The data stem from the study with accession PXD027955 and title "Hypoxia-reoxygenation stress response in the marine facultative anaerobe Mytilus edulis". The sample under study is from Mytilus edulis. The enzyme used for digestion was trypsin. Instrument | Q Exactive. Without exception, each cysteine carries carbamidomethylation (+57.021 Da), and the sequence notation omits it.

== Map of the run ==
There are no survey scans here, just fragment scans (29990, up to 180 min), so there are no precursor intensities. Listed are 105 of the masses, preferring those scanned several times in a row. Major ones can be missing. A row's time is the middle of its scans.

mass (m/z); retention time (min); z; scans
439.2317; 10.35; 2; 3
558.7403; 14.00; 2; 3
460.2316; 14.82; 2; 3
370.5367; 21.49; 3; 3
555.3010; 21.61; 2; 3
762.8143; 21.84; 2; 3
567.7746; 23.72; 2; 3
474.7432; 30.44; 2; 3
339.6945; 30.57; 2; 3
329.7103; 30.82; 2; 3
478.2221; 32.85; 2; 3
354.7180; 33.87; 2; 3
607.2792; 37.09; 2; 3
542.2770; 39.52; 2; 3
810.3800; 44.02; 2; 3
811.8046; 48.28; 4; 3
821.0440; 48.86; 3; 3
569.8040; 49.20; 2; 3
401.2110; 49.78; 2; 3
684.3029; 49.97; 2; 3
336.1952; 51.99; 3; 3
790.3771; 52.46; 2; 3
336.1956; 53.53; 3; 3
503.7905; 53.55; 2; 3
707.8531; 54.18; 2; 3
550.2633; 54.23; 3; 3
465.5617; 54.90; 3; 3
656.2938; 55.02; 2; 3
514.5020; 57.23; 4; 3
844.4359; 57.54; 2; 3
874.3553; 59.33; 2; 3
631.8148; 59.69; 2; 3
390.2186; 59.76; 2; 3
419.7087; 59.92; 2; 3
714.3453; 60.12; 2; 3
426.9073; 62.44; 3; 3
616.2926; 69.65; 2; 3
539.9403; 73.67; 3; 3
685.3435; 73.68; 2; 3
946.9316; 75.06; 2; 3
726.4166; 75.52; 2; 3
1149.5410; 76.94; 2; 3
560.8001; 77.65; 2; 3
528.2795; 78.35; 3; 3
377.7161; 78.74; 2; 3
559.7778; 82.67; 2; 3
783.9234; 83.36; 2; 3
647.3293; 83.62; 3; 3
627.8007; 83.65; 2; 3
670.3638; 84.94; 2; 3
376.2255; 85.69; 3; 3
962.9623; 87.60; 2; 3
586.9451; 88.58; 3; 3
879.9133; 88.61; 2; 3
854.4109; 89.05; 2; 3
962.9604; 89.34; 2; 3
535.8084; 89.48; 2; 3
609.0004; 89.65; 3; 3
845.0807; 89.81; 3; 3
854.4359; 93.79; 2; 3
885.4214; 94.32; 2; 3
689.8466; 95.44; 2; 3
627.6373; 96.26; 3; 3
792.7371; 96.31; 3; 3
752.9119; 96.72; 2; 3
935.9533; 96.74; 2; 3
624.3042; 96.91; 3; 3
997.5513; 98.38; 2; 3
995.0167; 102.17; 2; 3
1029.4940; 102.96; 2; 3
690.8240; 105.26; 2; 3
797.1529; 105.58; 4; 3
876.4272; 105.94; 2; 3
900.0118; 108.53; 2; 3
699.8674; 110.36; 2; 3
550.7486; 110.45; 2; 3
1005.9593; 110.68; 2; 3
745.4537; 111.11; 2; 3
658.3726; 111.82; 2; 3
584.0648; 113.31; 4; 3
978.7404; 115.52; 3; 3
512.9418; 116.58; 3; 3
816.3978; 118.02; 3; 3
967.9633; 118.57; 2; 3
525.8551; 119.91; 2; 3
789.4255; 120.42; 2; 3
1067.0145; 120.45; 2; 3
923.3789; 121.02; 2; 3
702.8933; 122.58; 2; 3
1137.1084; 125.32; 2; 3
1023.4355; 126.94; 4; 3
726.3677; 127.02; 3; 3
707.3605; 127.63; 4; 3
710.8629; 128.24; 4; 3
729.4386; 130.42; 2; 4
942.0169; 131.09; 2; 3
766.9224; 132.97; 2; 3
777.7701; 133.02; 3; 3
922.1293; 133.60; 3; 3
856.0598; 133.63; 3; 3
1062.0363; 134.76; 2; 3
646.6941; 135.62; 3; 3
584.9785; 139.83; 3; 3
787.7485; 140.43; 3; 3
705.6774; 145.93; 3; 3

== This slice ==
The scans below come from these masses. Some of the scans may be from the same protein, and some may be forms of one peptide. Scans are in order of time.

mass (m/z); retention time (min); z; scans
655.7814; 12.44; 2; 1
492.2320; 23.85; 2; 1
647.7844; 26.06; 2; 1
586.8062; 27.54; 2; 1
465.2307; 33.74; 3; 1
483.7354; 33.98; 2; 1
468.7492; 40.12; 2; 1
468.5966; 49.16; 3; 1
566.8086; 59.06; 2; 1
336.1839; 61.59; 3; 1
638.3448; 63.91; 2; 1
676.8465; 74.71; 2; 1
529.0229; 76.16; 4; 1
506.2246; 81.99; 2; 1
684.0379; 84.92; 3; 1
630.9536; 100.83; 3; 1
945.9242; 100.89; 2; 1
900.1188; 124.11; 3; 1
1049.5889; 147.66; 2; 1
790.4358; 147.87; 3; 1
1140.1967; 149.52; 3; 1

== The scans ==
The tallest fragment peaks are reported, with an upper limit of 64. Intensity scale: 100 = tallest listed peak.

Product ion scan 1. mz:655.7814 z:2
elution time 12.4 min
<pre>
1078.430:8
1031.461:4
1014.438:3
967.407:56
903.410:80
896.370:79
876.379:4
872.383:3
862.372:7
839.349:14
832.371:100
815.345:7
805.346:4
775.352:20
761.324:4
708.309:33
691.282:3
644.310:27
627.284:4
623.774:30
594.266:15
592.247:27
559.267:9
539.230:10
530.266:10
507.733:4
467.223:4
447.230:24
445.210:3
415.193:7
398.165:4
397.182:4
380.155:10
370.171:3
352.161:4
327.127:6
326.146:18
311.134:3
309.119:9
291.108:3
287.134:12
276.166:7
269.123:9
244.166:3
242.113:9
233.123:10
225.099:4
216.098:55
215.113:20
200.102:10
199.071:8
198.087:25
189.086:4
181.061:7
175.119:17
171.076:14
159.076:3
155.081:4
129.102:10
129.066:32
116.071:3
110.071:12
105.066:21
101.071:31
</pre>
Ion assignments: 101.071 is a2; 129.066 is b2; 159.076 is internal-AS; 175.119 is y1; 198.087 is b3-H2O; 200.102 is internal-QA; 216.098 is b3; 269.123 is internal-ASQ-H2O; 276.166 is y2; 287.134 is internal-ASQ; 326.146 is b4-H2O; 327.127 is b4-NH3; 397.182 is b5-H2O; 398.165 is b5-NH3; 415.193 is b5; 447.230 is y4; 530.266 is y5-CH4SO; 539.230 is y10-H2O 2+; 594.266 is y5; 644.310 is y6-CH4SO; 691.282 is y6-NH3; 708.309 is y6; 775.352 is y7-CH4SO; 832.371 is y8-CH4SO; 839.349 is y7; 896.370 is y8; 903.410 is y9-CH4SO; 967.407 is y9; 1031.461 is y10-CH4SO; 1078.430 is y10-NH3
Best match: GASQAGMNM[+15.9949]GNTR
Assignment confidence: 99%

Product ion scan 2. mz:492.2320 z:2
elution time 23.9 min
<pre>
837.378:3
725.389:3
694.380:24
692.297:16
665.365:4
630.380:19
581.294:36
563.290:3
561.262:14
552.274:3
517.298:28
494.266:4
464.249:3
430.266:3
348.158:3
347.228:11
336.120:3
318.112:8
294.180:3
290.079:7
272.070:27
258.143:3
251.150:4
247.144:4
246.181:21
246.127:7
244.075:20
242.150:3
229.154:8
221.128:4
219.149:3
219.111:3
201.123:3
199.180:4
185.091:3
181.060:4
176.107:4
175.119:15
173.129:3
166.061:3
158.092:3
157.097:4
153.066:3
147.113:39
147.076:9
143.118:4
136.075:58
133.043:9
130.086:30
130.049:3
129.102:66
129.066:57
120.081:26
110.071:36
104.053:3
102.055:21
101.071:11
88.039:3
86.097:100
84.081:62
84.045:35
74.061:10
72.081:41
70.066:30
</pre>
Ion assignments: 72.081 is Imm-V; 74.061 is Imm-T; 84.045 is Imm-E-H2O; 84.081 is Imm-K-NH3; 86.097 is Imm-L/I; 102.055 is a1; 104.053 is Imm-M; 129.102 is y1-H2O; 130.086 is y1-NH3; 133.043 is Imm-C(cam); 147.113 is y1; 229.154 is y2-NH3; 246.181 is y2; 272.070 is b2-H2O; 290.079 is b2; 318.112 is internal-SM[+15.9949]T-H2O; 336.120 is internal-SM[+15.9949]T; 347.228 is y3; 348.158 is internal-ISM[+15.9949]; 430.266 is y4-CH4SO; 494.266 is y4; 517.298 is y5-CH4SO; 563.290 is y5-H2O; 581.294 is y5; 630.380 is y6-CH4SO; 694.380 is y6; 837.378 is y7-NH3
Best match: ECISM[+15.9949]TVK
Assignment confidence: 99%

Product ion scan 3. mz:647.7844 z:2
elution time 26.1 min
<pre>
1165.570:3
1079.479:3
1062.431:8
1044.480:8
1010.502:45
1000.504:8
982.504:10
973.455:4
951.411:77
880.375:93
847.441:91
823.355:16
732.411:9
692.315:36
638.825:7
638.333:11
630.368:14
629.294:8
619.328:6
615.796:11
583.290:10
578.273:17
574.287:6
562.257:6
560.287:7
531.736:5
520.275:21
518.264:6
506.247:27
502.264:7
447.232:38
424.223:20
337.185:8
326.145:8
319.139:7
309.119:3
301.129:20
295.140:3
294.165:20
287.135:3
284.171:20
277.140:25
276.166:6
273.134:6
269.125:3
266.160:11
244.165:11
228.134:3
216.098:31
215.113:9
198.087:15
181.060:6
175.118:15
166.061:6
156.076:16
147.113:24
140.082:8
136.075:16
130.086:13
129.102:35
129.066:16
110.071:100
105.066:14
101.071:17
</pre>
Against scan 1, the neutral mass is about 15.99 Da lighter. The peaks in common include that scan's b2, b3, y1, y2 and y4. Moved by the same mass: that scan's y5 to 578.273, y6 to 692.315, y7 to 823.355, y8 to 880.375, y9 to 951.411.
Ion assignments: 101.071 is a2; 129.066 is b2; 175.118 is y1; 198.087 is b3-H2O; 216.098 is b3; 269.125 is internal-ASQ-H2O; 276.166 is y2; 287.135 is internal-ASQ; 326.145 is b4-H2O; 447.232 is y4; 578.273 is y5; 692.315 is y6; 823.355 is y7; 880.375 is y8; 951.411 is y9; 1079.479 is y10
Best match: GASQAGMNMGNTR
Assignment confidence: 99%

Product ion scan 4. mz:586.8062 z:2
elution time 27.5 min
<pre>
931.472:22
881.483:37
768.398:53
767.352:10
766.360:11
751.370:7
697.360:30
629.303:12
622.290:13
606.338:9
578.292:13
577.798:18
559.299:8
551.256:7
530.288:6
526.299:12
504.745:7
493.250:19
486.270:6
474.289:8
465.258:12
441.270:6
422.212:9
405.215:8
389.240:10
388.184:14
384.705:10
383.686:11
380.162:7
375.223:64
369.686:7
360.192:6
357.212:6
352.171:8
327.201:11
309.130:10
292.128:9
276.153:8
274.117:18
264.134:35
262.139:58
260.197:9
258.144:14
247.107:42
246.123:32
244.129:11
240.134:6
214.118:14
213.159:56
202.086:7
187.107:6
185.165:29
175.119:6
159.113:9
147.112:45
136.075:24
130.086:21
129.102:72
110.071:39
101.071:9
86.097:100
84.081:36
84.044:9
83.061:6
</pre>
Ion assignments: 84.044 is Imm-E-H2O; 84.081 is Imm-K-NH3; 86.097 is Imm-L/I; 101.071 is a1; 110.071 is Imm-H; 129.102 is y1-H2O; 130.086 is y1-NH3; 136.075 is Imm-Y; 147.112 is y1; 258.144 is y2-H2O; 264.134 is a2; 274.117 is b2-H2O; 276.153 is y2; 292.128 is b2; 309.130 is internal-GNH; 383.686 is b7-H2O 2+; 384.705 is y7 2+; 388.184 is b3-NH3; 389.240 is y3; 405.215 is b3; 422.212 is internal-GNHL; 504.745 is b9-H2O 2+; 526.299 is y4; 577.798 is precursor-H2O 2+; 578.292 is precursor-NH3 2+; 629.303 is b6-H2O; 697.360 is y6; 751.370 is y7-NH3; 766.360 is b7-H2O; 767.352 is b7-NH3; 768.398 is y7; 881.483 is y8
Best match: QYLAGNHLEK
Assignment confidence: 99%

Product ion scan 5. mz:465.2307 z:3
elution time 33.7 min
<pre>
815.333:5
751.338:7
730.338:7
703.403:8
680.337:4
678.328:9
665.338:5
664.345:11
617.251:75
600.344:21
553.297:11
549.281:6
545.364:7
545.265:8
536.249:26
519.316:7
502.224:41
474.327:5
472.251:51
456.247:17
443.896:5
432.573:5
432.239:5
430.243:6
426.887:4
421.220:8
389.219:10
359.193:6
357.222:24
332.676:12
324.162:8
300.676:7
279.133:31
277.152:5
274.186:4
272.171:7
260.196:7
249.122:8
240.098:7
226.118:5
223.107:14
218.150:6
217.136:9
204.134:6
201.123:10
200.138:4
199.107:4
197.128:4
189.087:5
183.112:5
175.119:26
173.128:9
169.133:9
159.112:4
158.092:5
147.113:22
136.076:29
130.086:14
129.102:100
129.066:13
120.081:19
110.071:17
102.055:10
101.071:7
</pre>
Ion assignments: 102.055 is Imm-E; 158.092 is y1-NH3; 175.119 is y1; 189.087 is a2; 274.186 is y2; 300.676 is y5-CH4SO 2+; 324.162 is y5-NH3 2+; 332.676 is y5 2+; 357.222 is y3-CH4SO; 389.219 is y6 2+; 421.220 is y3; 426.887 is y10 3+; 443.896 is precursor-CH4SO 3+; 472.251 is y4-CH4SO; 502.224 is b4; 536.249 is y4; 600.344 is y5-CH4SO; 617.251 is b5; 664.345 is y5; 730.338 is b6
Best match: DTREDIKDM[+15.9949]VR
Assignment confidence: 99%

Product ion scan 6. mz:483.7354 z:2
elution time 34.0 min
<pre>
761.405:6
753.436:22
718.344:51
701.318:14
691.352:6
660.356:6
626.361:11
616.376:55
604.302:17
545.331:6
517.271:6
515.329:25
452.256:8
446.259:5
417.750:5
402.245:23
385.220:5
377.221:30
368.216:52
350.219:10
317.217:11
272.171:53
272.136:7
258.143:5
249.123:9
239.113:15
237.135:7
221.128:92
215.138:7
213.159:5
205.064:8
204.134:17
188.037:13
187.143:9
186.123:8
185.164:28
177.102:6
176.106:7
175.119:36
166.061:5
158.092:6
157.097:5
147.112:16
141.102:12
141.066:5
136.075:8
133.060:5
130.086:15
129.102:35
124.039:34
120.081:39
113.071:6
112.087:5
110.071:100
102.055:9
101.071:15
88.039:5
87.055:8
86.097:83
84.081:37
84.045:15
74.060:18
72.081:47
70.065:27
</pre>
Ion assignments: 74.060 is a1; 86.097 is Imm-L/I; 87.055 is Imm-N; 88.039 is Imm-D; 112.087 is Imm-R-NH3; 120.081 is Imm-F; 158.092 is y1-NH3; 175.119 is y1; 221.128 is a2; 249.123 is b2; 385.220 is y3-NH3; 402.245 is y3; 517.271 is y4; 604.302 is y5; 701.318 is y6-NH3; 718.344 is y6
Best match: TFNSDNIR
Assignment confidence: 99%

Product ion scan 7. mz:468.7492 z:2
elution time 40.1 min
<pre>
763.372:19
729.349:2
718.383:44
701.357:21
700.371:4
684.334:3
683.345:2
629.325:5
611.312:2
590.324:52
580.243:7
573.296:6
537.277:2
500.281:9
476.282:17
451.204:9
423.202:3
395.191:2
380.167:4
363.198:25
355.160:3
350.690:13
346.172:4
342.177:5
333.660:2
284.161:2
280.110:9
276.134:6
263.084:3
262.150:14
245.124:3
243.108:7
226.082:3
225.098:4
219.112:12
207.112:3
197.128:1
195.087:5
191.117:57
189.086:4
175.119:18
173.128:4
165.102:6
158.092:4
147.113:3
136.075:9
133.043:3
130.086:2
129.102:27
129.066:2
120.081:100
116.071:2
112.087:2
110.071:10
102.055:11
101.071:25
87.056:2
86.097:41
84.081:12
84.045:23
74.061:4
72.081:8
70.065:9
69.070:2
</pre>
Ion assignments: nothing assigned
Best match: unassigned

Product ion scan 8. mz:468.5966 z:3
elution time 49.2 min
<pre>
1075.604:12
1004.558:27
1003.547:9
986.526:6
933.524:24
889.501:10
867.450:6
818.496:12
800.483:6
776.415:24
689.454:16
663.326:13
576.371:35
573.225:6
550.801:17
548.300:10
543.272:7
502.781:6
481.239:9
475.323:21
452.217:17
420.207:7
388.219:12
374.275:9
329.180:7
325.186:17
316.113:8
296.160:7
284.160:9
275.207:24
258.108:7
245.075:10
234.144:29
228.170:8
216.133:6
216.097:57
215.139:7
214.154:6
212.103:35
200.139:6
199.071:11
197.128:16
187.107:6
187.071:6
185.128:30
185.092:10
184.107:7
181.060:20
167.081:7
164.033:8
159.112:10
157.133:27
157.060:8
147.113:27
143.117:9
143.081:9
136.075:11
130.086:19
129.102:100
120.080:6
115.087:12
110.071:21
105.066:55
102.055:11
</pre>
Ion assignments: 102.055 is Imm-E; 129.102 is y1-H2O; 130.086 is y1-NH3; 147.113 is y1; 199.071 is b2-NH3; 216.097 is b2; 258.108 is internal-AAD; 275.207 is y2; 316.113 is internal-ADE; 329.180 is b3; 374.275 is y3; 475.323 is y4; 502.781 is y9 2+; 576.371 is y5; 689.454 is y6; 800.483 is y7-H2O; 818.496 is y7; 933.524 is y8; 1004.558 is y9; 1075.604 is y10
Best match: SQLAADELTTVKK
Assignment confidence: 99%

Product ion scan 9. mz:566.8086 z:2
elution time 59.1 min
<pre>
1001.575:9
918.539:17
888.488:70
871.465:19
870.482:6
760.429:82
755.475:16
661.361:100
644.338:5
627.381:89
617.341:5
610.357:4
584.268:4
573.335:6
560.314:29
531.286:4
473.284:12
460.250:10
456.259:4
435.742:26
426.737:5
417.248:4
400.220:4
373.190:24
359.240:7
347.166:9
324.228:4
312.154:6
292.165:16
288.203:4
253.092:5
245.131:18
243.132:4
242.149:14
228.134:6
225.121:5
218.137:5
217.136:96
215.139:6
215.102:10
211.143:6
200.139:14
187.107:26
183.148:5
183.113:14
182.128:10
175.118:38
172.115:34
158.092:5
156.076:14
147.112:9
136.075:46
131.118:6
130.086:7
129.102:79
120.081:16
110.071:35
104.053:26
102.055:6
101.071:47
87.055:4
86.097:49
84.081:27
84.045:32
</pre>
Ion assignments: 84.045 is Imm-Q-NH3; 86.097 is Imm-L/I; 87.055 is Imm-N; 101.071 is Imm-Q; 104.053 is Imm-M; 158.092 is y1-NH3; 175.118 is y1; 200.139 is internal-QV-CO; 217.136 is a2; 228.134 is internal-QV; 242.149 is internal-LQ; 245.131 is b2; 288.203 is y2; 359.240 is y3; 373.190 is b3; 435.742 is y8-H2O 2+; 456.259 is y4-NH3; 473.284 is y4; 560.314 is y5; 644.338 is y6-NH3; 661.361 is y6; 760.429 is y7; 870.482 is y8-H2O; 871.465 is y8-NH3; 888.488 is y8; 1001.575 is y9
Best match: MLQVTSNALR
Assignment confidence: 99%

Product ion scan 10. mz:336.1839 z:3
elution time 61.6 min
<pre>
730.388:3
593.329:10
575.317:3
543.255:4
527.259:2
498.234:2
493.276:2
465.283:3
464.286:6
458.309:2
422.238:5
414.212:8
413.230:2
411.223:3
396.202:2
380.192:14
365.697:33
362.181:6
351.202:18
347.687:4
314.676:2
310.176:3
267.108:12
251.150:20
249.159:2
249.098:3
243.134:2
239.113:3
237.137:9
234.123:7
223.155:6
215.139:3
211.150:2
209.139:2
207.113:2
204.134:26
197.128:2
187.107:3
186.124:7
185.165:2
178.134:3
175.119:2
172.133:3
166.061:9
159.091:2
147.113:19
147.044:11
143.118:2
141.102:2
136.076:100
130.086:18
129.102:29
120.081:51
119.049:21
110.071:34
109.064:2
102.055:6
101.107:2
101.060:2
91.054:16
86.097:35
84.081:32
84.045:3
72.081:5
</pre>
Ion assignments: 84.045 is Imm-E-H2O; 84.081 is Imm-K-NH3; 86.097 is Imm-L/I; 101.107 is Imm-K; 102.055 is Imm-E; 110.071 is Imm-H; 120.081 is Imm-F; 129.102 is y1-H2O; 130.086 is y1-NH3; 136.076 is Imm-Y; 147.113 is y1; 186.124 is y2-H2O; 187.107 is y2-NH3; 204.134 is y2; 215.139 is internal-EI-CO; 223.155 is internal-LH-CO; 239.113 is internal-HE-CO; 243.134 is internal-EI; 249.098 is internal-HE-H2O; 249.159 is a2; 251.150 is internal-LH; 267.108 is internal-HE; 351.202 is y3; 362.181 is internal-LHE-H2O; 365.697 is y6 2+; 380.192 is internal-LHE; 396.202 is b3-H2O; 413.230 is y7-H2O 2+; 414.212 is b3; 422.238 is y7 2+; 464.286 is y4; 493.276 is internal-LHEI; 527.259 is internal-HEIF; 543.255 is b4; 575.317 is y5-H2O; 593.329 is y5; 730.388 is y6
Best match: YLHEIFGK
Assignment confidence: 99%

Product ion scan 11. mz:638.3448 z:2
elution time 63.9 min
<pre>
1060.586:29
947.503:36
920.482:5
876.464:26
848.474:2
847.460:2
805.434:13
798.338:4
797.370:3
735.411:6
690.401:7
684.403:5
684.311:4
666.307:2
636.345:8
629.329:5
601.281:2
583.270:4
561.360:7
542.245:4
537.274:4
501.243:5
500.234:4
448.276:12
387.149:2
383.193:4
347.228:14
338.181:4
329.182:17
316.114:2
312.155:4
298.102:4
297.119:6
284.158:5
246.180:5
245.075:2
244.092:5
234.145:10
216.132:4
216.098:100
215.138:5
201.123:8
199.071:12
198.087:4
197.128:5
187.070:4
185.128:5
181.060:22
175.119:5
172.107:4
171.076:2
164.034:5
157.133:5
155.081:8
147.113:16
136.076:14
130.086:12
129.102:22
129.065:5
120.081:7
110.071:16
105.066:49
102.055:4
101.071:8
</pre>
Compared with scan 8, the neutral mass is about 128.09 Da lighter. Shared peaks include scan 8's b2, b3 and y1. Shifted by that mass: scan 8's y3 to 246.180 (y2 here), y4 to 347.228 (y3 here), y5 to 448.276 (y4 here), y6 to 561.360 (y5 here), y7 to 690.401 (y6 here).
Ion assignments: 101.071 is Imm-Q; 102.055 is Imm-E; 129.102 is y1-H2O; 130.086 is y1-NH3; 147.113 is y1; 157.133 is internal-LA-CO; 185.128 is internal-LA; 187.070 is internal-AD; 197.128 is internal-LT-H2O; 198.087 is b2-H2O; 199.071 is b2-NH3; 201.123 is internal-TV; 215.138 is internal-LT; 216.098 is b2; 245.075 is internal-DE; 246.180 is y2; 298.102 is internal-ADE-H2O; 312.155 is b3-NH3; 316.114 is internal-ADE; 329.182 is b3; 347.228 is y3; 383.193 is b4-NH3; 387.149 is internal-AADE; 448.276 is y4; 561.360 is y5; 690.401 is y6; 805.434 is y7; 876.464 is y8; 947.503 is y9; 1060.586 is y10
Best match: SQLAADELTTVK
Assignment confidence: 99%

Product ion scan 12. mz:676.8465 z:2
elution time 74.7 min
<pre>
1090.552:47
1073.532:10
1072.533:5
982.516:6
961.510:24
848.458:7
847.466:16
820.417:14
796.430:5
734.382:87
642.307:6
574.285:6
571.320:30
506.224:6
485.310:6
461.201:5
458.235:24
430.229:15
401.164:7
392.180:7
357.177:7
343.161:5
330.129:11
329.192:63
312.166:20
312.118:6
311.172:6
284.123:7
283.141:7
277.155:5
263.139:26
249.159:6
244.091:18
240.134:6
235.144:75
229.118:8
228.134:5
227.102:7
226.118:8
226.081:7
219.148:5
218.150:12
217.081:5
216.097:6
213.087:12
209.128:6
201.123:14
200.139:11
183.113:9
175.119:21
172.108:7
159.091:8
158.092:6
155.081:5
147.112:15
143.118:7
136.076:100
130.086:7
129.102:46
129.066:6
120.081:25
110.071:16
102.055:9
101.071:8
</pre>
Ion assignments: 102.055 is Imm-E; 136.076 is Imm-Y; 155.081 is internal-PG; 158.092 is y1-NH3; 175.119 is y1; 200.139 is internal-NI-CO; 201.123 is internal-VE-CO; 216.097 is internal-EN-CO; 226.081 is internal-EN-H2O; 227.102 is internal-EP; 228.134 is internal-NI; 229.118 is internal-VE; 235.144 is a2; 244.091 is internal-EN; 263.139 is b2; 277.155 is y5-H2O 2+; 284.123 is internal-EPG; 312.166 is y3-NH3; 329.192 is y3; 343.161 is internal-VEN; 357.177 is internal-ENI; 392.180 is b3; 458.235 is y4; 506.224 is b4; 571.320 is y5; 734.382 is y6; 847.466 is y7; 961.510 is y8; 1072.533 is y9-H2O; 1073.532 is y9-NH3; 1090.552 is y9
Best match: YVENIYIEPGR
Assignment confidence: 99%

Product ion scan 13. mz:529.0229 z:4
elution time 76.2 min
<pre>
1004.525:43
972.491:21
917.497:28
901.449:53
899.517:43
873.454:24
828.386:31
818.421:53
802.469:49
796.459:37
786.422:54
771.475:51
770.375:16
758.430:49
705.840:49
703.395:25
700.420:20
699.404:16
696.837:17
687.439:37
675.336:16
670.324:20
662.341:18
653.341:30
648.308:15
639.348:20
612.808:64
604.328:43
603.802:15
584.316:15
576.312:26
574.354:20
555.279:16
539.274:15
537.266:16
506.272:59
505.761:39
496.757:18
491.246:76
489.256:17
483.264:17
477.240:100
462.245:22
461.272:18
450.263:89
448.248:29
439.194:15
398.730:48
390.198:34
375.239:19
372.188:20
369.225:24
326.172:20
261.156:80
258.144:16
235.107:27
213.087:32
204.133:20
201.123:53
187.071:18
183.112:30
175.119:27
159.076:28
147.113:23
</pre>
Ion assignments: 147.113 is y1; 159.076 is a2; 187.071 is b2; 204.133 is y2; 261.156 is y3; 372.188 is y4-H2O; 390.198 is y4; 439.194 is internal-HSVD; 489.256 is internal-FANR; 491.246 is y5; 555.279 is b10 2+; 604.328 is y6; 662.341 is y13-H2O 2+; 696.837 is b13-H2O 2+; 703.395 is y7; 705.840 is b13 2+; 818.421 is y8; 917.497 is y9; 972.491 is b9; 1004.525 is y10
Best match: ADFANRPSIHSVDVLTEGGK
Assignment confidence: 99%

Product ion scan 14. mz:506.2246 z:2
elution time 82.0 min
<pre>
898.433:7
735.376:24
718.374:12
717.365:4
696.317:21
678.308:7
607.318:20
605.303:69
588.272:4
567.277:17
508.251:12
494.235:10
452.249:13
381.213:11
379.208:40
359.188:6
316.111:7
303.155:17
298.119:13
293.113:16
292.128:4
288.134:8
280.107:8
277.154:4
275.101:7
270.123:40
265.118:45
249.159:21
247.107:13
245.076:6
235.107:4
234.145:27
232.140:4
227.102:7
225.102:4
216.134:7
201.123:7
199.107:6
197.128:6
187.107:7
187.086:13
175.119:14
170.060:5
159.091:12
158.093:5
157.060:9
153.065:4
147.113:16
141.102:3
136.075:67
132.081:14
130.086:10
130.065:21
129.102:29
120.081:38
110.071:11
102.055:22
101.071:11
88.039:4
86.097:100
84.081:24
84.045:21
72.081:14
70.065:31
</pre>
Ion assignments: 84.045 is Imm-E-H2O; 84.081 is Imm-K-NH3; 88.039 is Imm-D; 102.055 is a1; 120.081 is Imm-F; 129.102 is y1-H2O; 130.086 is y1-NH3; 147.113 is y1; 159.091 is Imm-W; 216.134 is y2-H2O; 234.145 is y2; 288.134 is a2; 298.119 is b2-H2O; 316.111 is internal-EDA; 381.213 is y3; 452.249 is y4; 567.277 is y5; 678.308 is y6-H2O; 696.317 is y6
Best match: EWEDAFSK
Assignment confidence: 99%

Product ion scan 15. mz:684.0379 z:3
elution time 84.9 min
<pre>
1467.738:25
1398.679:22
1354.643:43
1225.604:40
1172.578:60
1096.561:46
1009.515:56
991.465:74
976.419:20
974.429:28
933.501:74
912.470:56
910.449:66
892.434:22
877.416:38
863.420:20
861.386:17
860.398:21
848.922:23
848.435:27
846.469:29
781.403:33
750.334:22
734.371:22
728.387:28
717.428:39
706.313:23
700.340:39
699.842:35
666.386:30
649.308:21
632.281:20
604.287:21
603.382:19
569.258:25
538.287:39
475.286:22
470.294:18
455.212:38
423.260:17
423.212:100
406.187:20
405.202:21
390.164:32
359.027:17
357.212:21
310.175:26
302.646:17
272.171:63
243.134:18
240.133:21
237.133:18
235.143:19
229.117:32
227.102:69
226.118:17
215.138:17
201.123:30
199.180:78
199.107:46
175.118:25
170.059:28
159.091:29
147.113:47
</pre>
Ion assignments: 147.113 is y1; 199.180 is a2; 357.212 is internal-KEV; 470.294 is internal-IKEV; 475.286 is y4; 603.382 is y5; 717.428 is y6; 734.371 is y12 2+; 846.469 is y7; 848.435 is y14 2+; 912.470 is y15 2+; 933.501 is y8; 1096.561 is y9; 1225.604 is y10; 1354.643 is y11; 1467.738 is y12
Best match: IIKEVLEEYSENKNTLK
Assignment confidence: 99%

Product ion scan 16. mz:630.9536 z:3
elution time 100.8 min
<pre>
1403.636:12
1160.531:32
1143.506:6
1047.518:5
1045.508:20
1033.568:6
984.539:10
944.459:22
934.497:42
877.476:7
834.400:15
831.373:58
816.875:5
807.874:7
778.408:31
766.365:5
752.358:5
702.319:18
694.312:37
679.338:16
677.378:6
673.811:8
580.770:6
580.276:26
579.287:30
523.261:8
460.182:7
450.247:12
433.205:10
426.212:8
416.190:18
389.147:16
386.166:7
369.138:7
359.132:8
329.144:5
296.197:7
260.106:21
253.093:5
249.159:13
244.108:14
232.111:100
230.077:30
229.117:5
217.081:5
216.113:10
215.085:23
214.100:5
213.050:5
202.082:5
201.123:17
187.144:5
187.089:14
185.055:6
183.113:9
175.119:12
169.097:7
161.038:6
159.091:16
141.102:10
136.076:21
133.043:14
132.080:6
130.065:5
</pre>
Ion assignments: 133.043 is a1; 159.091 is Imm-W; 175.119 is y1; 201.123 is internal-VE-CO; 216.113 is internal-GW-CO; 217.081 is internal-DT; 229.117 is internal-VE; 232.111 is a2; 244.108 is internal-GW; 253.093 is internal-HD; 260.106 is b2; 359.132 is internal-GWD; 389.147 is b3; 416.190 is y6 2+; 450.247 is y3; 460.182 is internal-GWDT; 523.261 is y8 2+; 579.287 is y4; 580.770 is y9 2+; 673.811 is y10 2+; 694.312 is y5; 702.319 is y11 2+; 831.373 is y6; 944.459 is y7; 1045.508 is y8; 1143.506 is y9-NH3; 1160.531 is y9; 1403.636 is y11
Best match: CVEVGWDTLHDEFQR
Assignment confidence: 99%
Probable second peptide in the scan: DNVGVVVFGNDK [z=2] - 230.077 is b2; 329.144 is b3; 386.166 is b4; 433.205 is y4; 580.276 is y5; 679.338 is y6; 778.408 is y7; 877.476 is y8; 934.497 is y9; 1033.568 is y10

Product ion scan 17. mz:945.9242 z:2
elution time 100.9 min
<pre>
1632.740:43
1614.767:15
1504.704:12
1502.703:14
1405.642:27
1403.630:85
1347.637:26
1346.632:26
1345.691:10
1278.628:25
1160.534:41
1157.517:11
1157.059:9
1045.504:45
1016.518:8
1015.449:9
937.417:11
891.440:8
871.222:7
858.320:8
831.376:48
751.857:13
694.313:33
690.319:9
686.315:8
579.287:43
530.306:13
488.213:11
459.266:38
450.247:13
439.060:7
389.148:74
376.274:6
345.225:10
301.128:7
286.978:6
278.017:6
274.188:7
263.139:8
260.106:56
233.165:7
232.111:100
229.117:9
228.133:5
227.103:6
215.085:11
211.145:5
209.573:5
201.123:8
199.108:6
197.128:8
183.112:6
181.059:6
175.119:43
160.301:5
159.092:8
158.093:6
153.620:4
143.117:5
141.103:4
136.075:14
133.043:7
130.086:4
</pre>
Same neutral mass as scan 16, in a different charge state and at about the same time. The peaks in common include scan 16's y1, y3, y4, y5, y6, y8, y9 and y11.
Ion assignments: 133.043 is a1; 158.093 is y1-NH3; 159.092 is Imm-W; 175.119 is y1; 201.123 is internal-VE-CO; 229.117 is internal-VE; 232.111 is a2; 260.106 is b2; 389.148 is b3; 450.247 is y3; 488.213 is b4; 579.287 is y4; 694.313 is y5; 751.857 is y12 2+; 831.376 is y6; 937.417 is precursor-NH3 2+; 1045.504 is y8; 1160.534 is y9; 1346.632 is y10; 1347.637 is y10 M+1; 1403.630 is y11; 1502.703 is y12
Best match: CVEVGWDTLHDEFQR
Assignment confidence: 99%

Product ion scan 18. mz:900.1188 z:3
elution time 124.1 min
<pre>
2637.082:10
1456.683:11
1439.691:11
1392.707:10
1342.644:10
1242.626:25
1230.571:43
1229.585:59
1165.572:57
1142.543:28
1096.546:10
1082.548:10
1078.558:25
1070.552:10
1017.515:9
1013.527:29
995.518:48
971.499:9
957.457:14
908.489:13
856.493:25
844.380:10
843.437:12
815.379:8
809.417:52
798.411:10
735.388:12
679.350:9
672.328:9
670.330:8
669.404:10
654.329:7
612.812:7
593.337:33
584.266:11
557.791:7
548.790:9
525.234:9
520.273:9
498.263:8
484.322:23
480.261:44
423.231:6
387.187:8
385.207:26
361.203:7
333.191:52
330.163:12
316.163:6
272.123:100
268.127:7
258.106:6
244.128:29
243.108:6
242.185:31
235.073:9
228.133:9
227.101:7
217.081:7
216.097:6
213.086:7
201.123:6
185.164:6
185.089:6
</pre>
Ion assignments: 201.123 is internal-LS; 216.097 is internal-TN; 217.081 is internal-SE; 228.133 is internal-NL; 235.073 is internal-SM[+15.9949]; 242.185 is internal-LK; 243.108 is internal-QN; 244.128 is a3; 272.123 is b3; 316.163 is y2-NH3; 330.163 is internal-SEL; 333.191 is y2; 385.207 is b4; 387.187 is internal-PSTT; 480.261 is y3; 498.263 is y8 2+; 548.790 is b11-H2O 2+; 557.791 is b11 2+; 593.337 is y4; 612.812 is b12-H2O 2+; 670.330 is b13-NH3 2+; 735.388 is b14 2+; 809.417 is y6; 908.489 is y7; 995.518 is y8; 1013.527 is b10; 1078.558 is y9-CH4SO; 1096.546 is b11-H2O; 1142.543 is y9; 1229.585 is y10; 1242.626 is b12; 1392.707 is y12-CH4SO; 1439.691 is y12-NH3
Best match: DGVLKPSTTNTQNLSM[+15.9949]SVSELFWK
Assignment confidence: 99%

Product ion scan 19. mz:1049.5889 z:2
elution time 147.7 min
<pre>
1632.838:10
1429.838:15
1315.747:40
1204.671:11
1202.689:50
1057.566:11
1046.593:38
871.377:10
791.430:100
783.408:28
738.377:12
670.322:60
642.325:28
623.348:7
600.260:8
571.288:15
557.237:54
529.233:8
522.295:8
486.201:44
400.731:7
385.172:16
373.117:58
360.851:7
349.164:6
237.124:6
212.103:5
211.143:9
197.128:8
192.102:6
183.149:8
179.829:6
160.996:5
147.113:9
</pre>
Ion assignments: nothing assigned
Best match: none found

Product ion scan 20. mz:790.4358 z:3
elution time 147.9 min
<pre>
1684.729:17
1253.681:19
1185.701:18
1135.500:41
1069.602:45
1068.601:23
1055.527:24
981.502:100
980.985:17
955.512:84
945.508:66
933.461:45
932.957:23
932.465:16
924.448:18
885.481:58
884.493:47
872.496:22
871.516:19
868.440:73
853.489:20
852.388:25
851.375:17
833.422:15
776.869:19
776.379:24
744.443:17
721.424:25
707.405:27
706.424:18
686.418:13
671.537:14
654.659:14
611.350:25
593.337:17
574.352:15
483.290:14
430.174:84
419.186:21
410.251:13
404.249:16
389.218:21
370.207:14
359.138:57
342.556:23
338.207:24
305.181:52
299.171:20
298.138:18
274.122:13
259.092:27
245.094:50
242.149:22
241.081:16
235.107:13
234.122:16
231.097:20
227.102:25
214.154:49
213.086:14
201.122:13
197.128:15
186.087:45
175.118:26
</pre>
Ion assignments: 214.154 is a2; 242.149 is b2; 299.171 is internal-GQL; 305.181 is y3; 338.207 is b3-NH3; 359.138 is internal-PM[+15.9949]N; 370.207 is internal-LAGQ; 389.218 is internal-QLF; 404.249 is y4; 430.174 is internal-PM[+15.9949]NA; 483.290 is b5; 574.352 is y6; 593.337 is b6-H2O; 611.350 is b6; 706.424 is b7-H2O; 707.405 is b7-NH3; 721.424 is y7; 853.489 is b8-H2O; 884.493 is y8; 955.512 is y9; 1068.601 is y10; 1069.602 is y10 M+1; 1253.681 is y12
Best match: QILAGQLFPM[+15.9949]NALAYFAVVTGK picked at isotope +1
Assignment confidence: 90%

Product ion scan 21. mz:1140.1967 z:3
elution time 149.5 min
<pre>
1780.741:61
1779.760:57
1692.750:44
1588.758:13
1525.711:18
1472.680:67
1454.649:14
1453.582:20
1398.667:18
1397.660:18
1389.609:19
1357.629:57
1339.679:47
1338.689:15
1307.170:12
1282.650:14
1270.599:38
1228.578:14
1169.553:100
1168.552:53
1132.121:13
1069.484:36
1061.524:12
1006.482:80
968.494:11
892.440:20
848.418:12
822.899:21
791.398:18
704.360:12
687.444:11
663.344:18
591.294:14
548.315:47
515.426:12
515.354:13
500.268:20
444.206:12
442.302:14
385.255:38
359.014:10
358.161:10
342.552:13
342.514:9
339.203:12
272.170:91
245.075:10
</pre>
Ion assignments: 245.075 is internal-DE; 272.170 is y2; 358.161 is internal-LDE; 385.255 is y3; 442.302 is b4; 548.315 is y4; 663.344 is y5; 704.360 is b6; 791.398 is y6; 892.440 is y7; 1006.482 is y8; 1069.484 is b9; 1168.552 is b10; 1169.553 is y9; 1270.599 is y10; 1357.629 is y11; 1454.649 is y12-H2O; 1472.680 is y12; 1525.711 is b13; 1692.750 is y14; 1779.760 is y15
Best match: KSLIDM[+15.9949]YSDVLDELSGYDSTYNTQDYLPR picked at isotope +1
Assignment confidence: 99%

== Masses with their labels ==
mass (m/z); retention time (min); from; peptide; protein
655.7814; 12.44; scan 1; GASQAGMNM[+15.9949]GNTR; Transgelin (A0A8S3T4M4)
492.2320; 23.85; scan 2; ECISM[+15.9949]TVK; Dynamin-like GTPase OPA1, mitochondrial (A0A8S3TBF0)
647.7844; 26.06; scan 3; GASQAGMNMGNTR; Transgelin (A0A8S3T4M4)
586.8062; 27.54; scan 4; QYLAGNHLEK; Steroid 21-hydroxylase (A0A8S3THV2)
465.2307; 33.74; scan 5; DTREDIKDM[+15.9949]VR; Dynamin-like GTPase OPA1, mitochondrial (A0A8S3TBF0)
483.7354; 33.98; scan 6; TFNSDNIR; Steroid 21-hydroxylase (A0A8S3THV2)
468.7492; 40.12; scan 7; unknown; -
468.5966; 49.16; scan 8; SQLAADELTTVKK; Dynamin-like GTPase OPA1, mitochondrial (A0A8S3TBF0)
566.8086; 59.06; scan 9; MLQVTSNALR; Dynamin-like GTPase OPA1, mitochondrial (A0A8S3TBF0)
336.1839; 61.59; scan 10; YLHEIFGK; Steroid 21-hydroxylase (A0A8S3THV2)
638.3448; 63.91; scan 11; SQLAADELTTVK; Dynamin-like GTPase OPA1, mitochondrial (A0A8S3TBF0)
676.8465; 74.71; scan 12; YVENIYIEPGR; SLC30A9 (A0A8S3SGS2)
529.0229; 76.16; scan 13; ADFANRPSIHSVDVLTEGGK; Steroid 21-hydroxylase (A0A8S3THV2)
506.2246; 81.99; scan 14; EWEDAFSK; Dynamin-like GTPase OPA1, mitochondrial (A0A8S3TBF0)
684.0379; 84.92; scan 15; IIKEVLEEYSENKNTLK; Dynamin-like GTPase OPA1, mitochondrial (A0A8S3TBF0)
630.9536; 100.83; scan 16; CVEVGWDTLHDEFQR; Dynamin-like GTPase OPA1, mitochondrial (A0A8S3TBF0)
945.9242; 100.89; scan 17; CVEVGWDTLHDEFQR; Dynamin-like GTPase OPA1, mitochondrial (A0A8S3TBF0)
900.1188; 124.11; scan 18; DGVLKPSTTNTQNLSM[+15.9949]SVSELFWK; Dynamin-like GTPase OPA1, mitochondrial (A0A8S3TBF0)
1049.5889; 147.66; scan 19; unknown; -
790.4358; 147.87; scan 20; QILAGQLFPM[+15.9949]NALAYFAVVTGK picked at isotope +1; Dynamin-like GTPase OPA1, mitochondrial (A0A8S3TBF0)
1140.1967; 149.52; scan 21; KSLIDM[+15.9949]YSDVLDELSGYDSTYNTQDYLPR picked at isotope +1; Dynamin-like GTPase OPA1, mitochondrial (A0A8S3TBF0)

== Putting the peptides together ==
- Scans 2, 5, 8, 9, 11, 14, 15, 16, 17, 18, 20 and 21: 11 peptides of Dynamin-like GTPase OPA1, mitochondrial (MEDL_40727, A0A8S3TBF0). These scans cover residues 14-42, 132-139, 165-175, 236-257, 283-306, 367-374, 421-435, 560-572, 639-648 and 662-678 of its 713 residues.
- Scans 4, 6, 10 and 13: 4 peptides of Steroid 21-hydroxylase (MEDL_43517, A0A8S3THV2). These scans cover residues 309-316, 352-371, 395-404 and 513-520 of its 756 residues.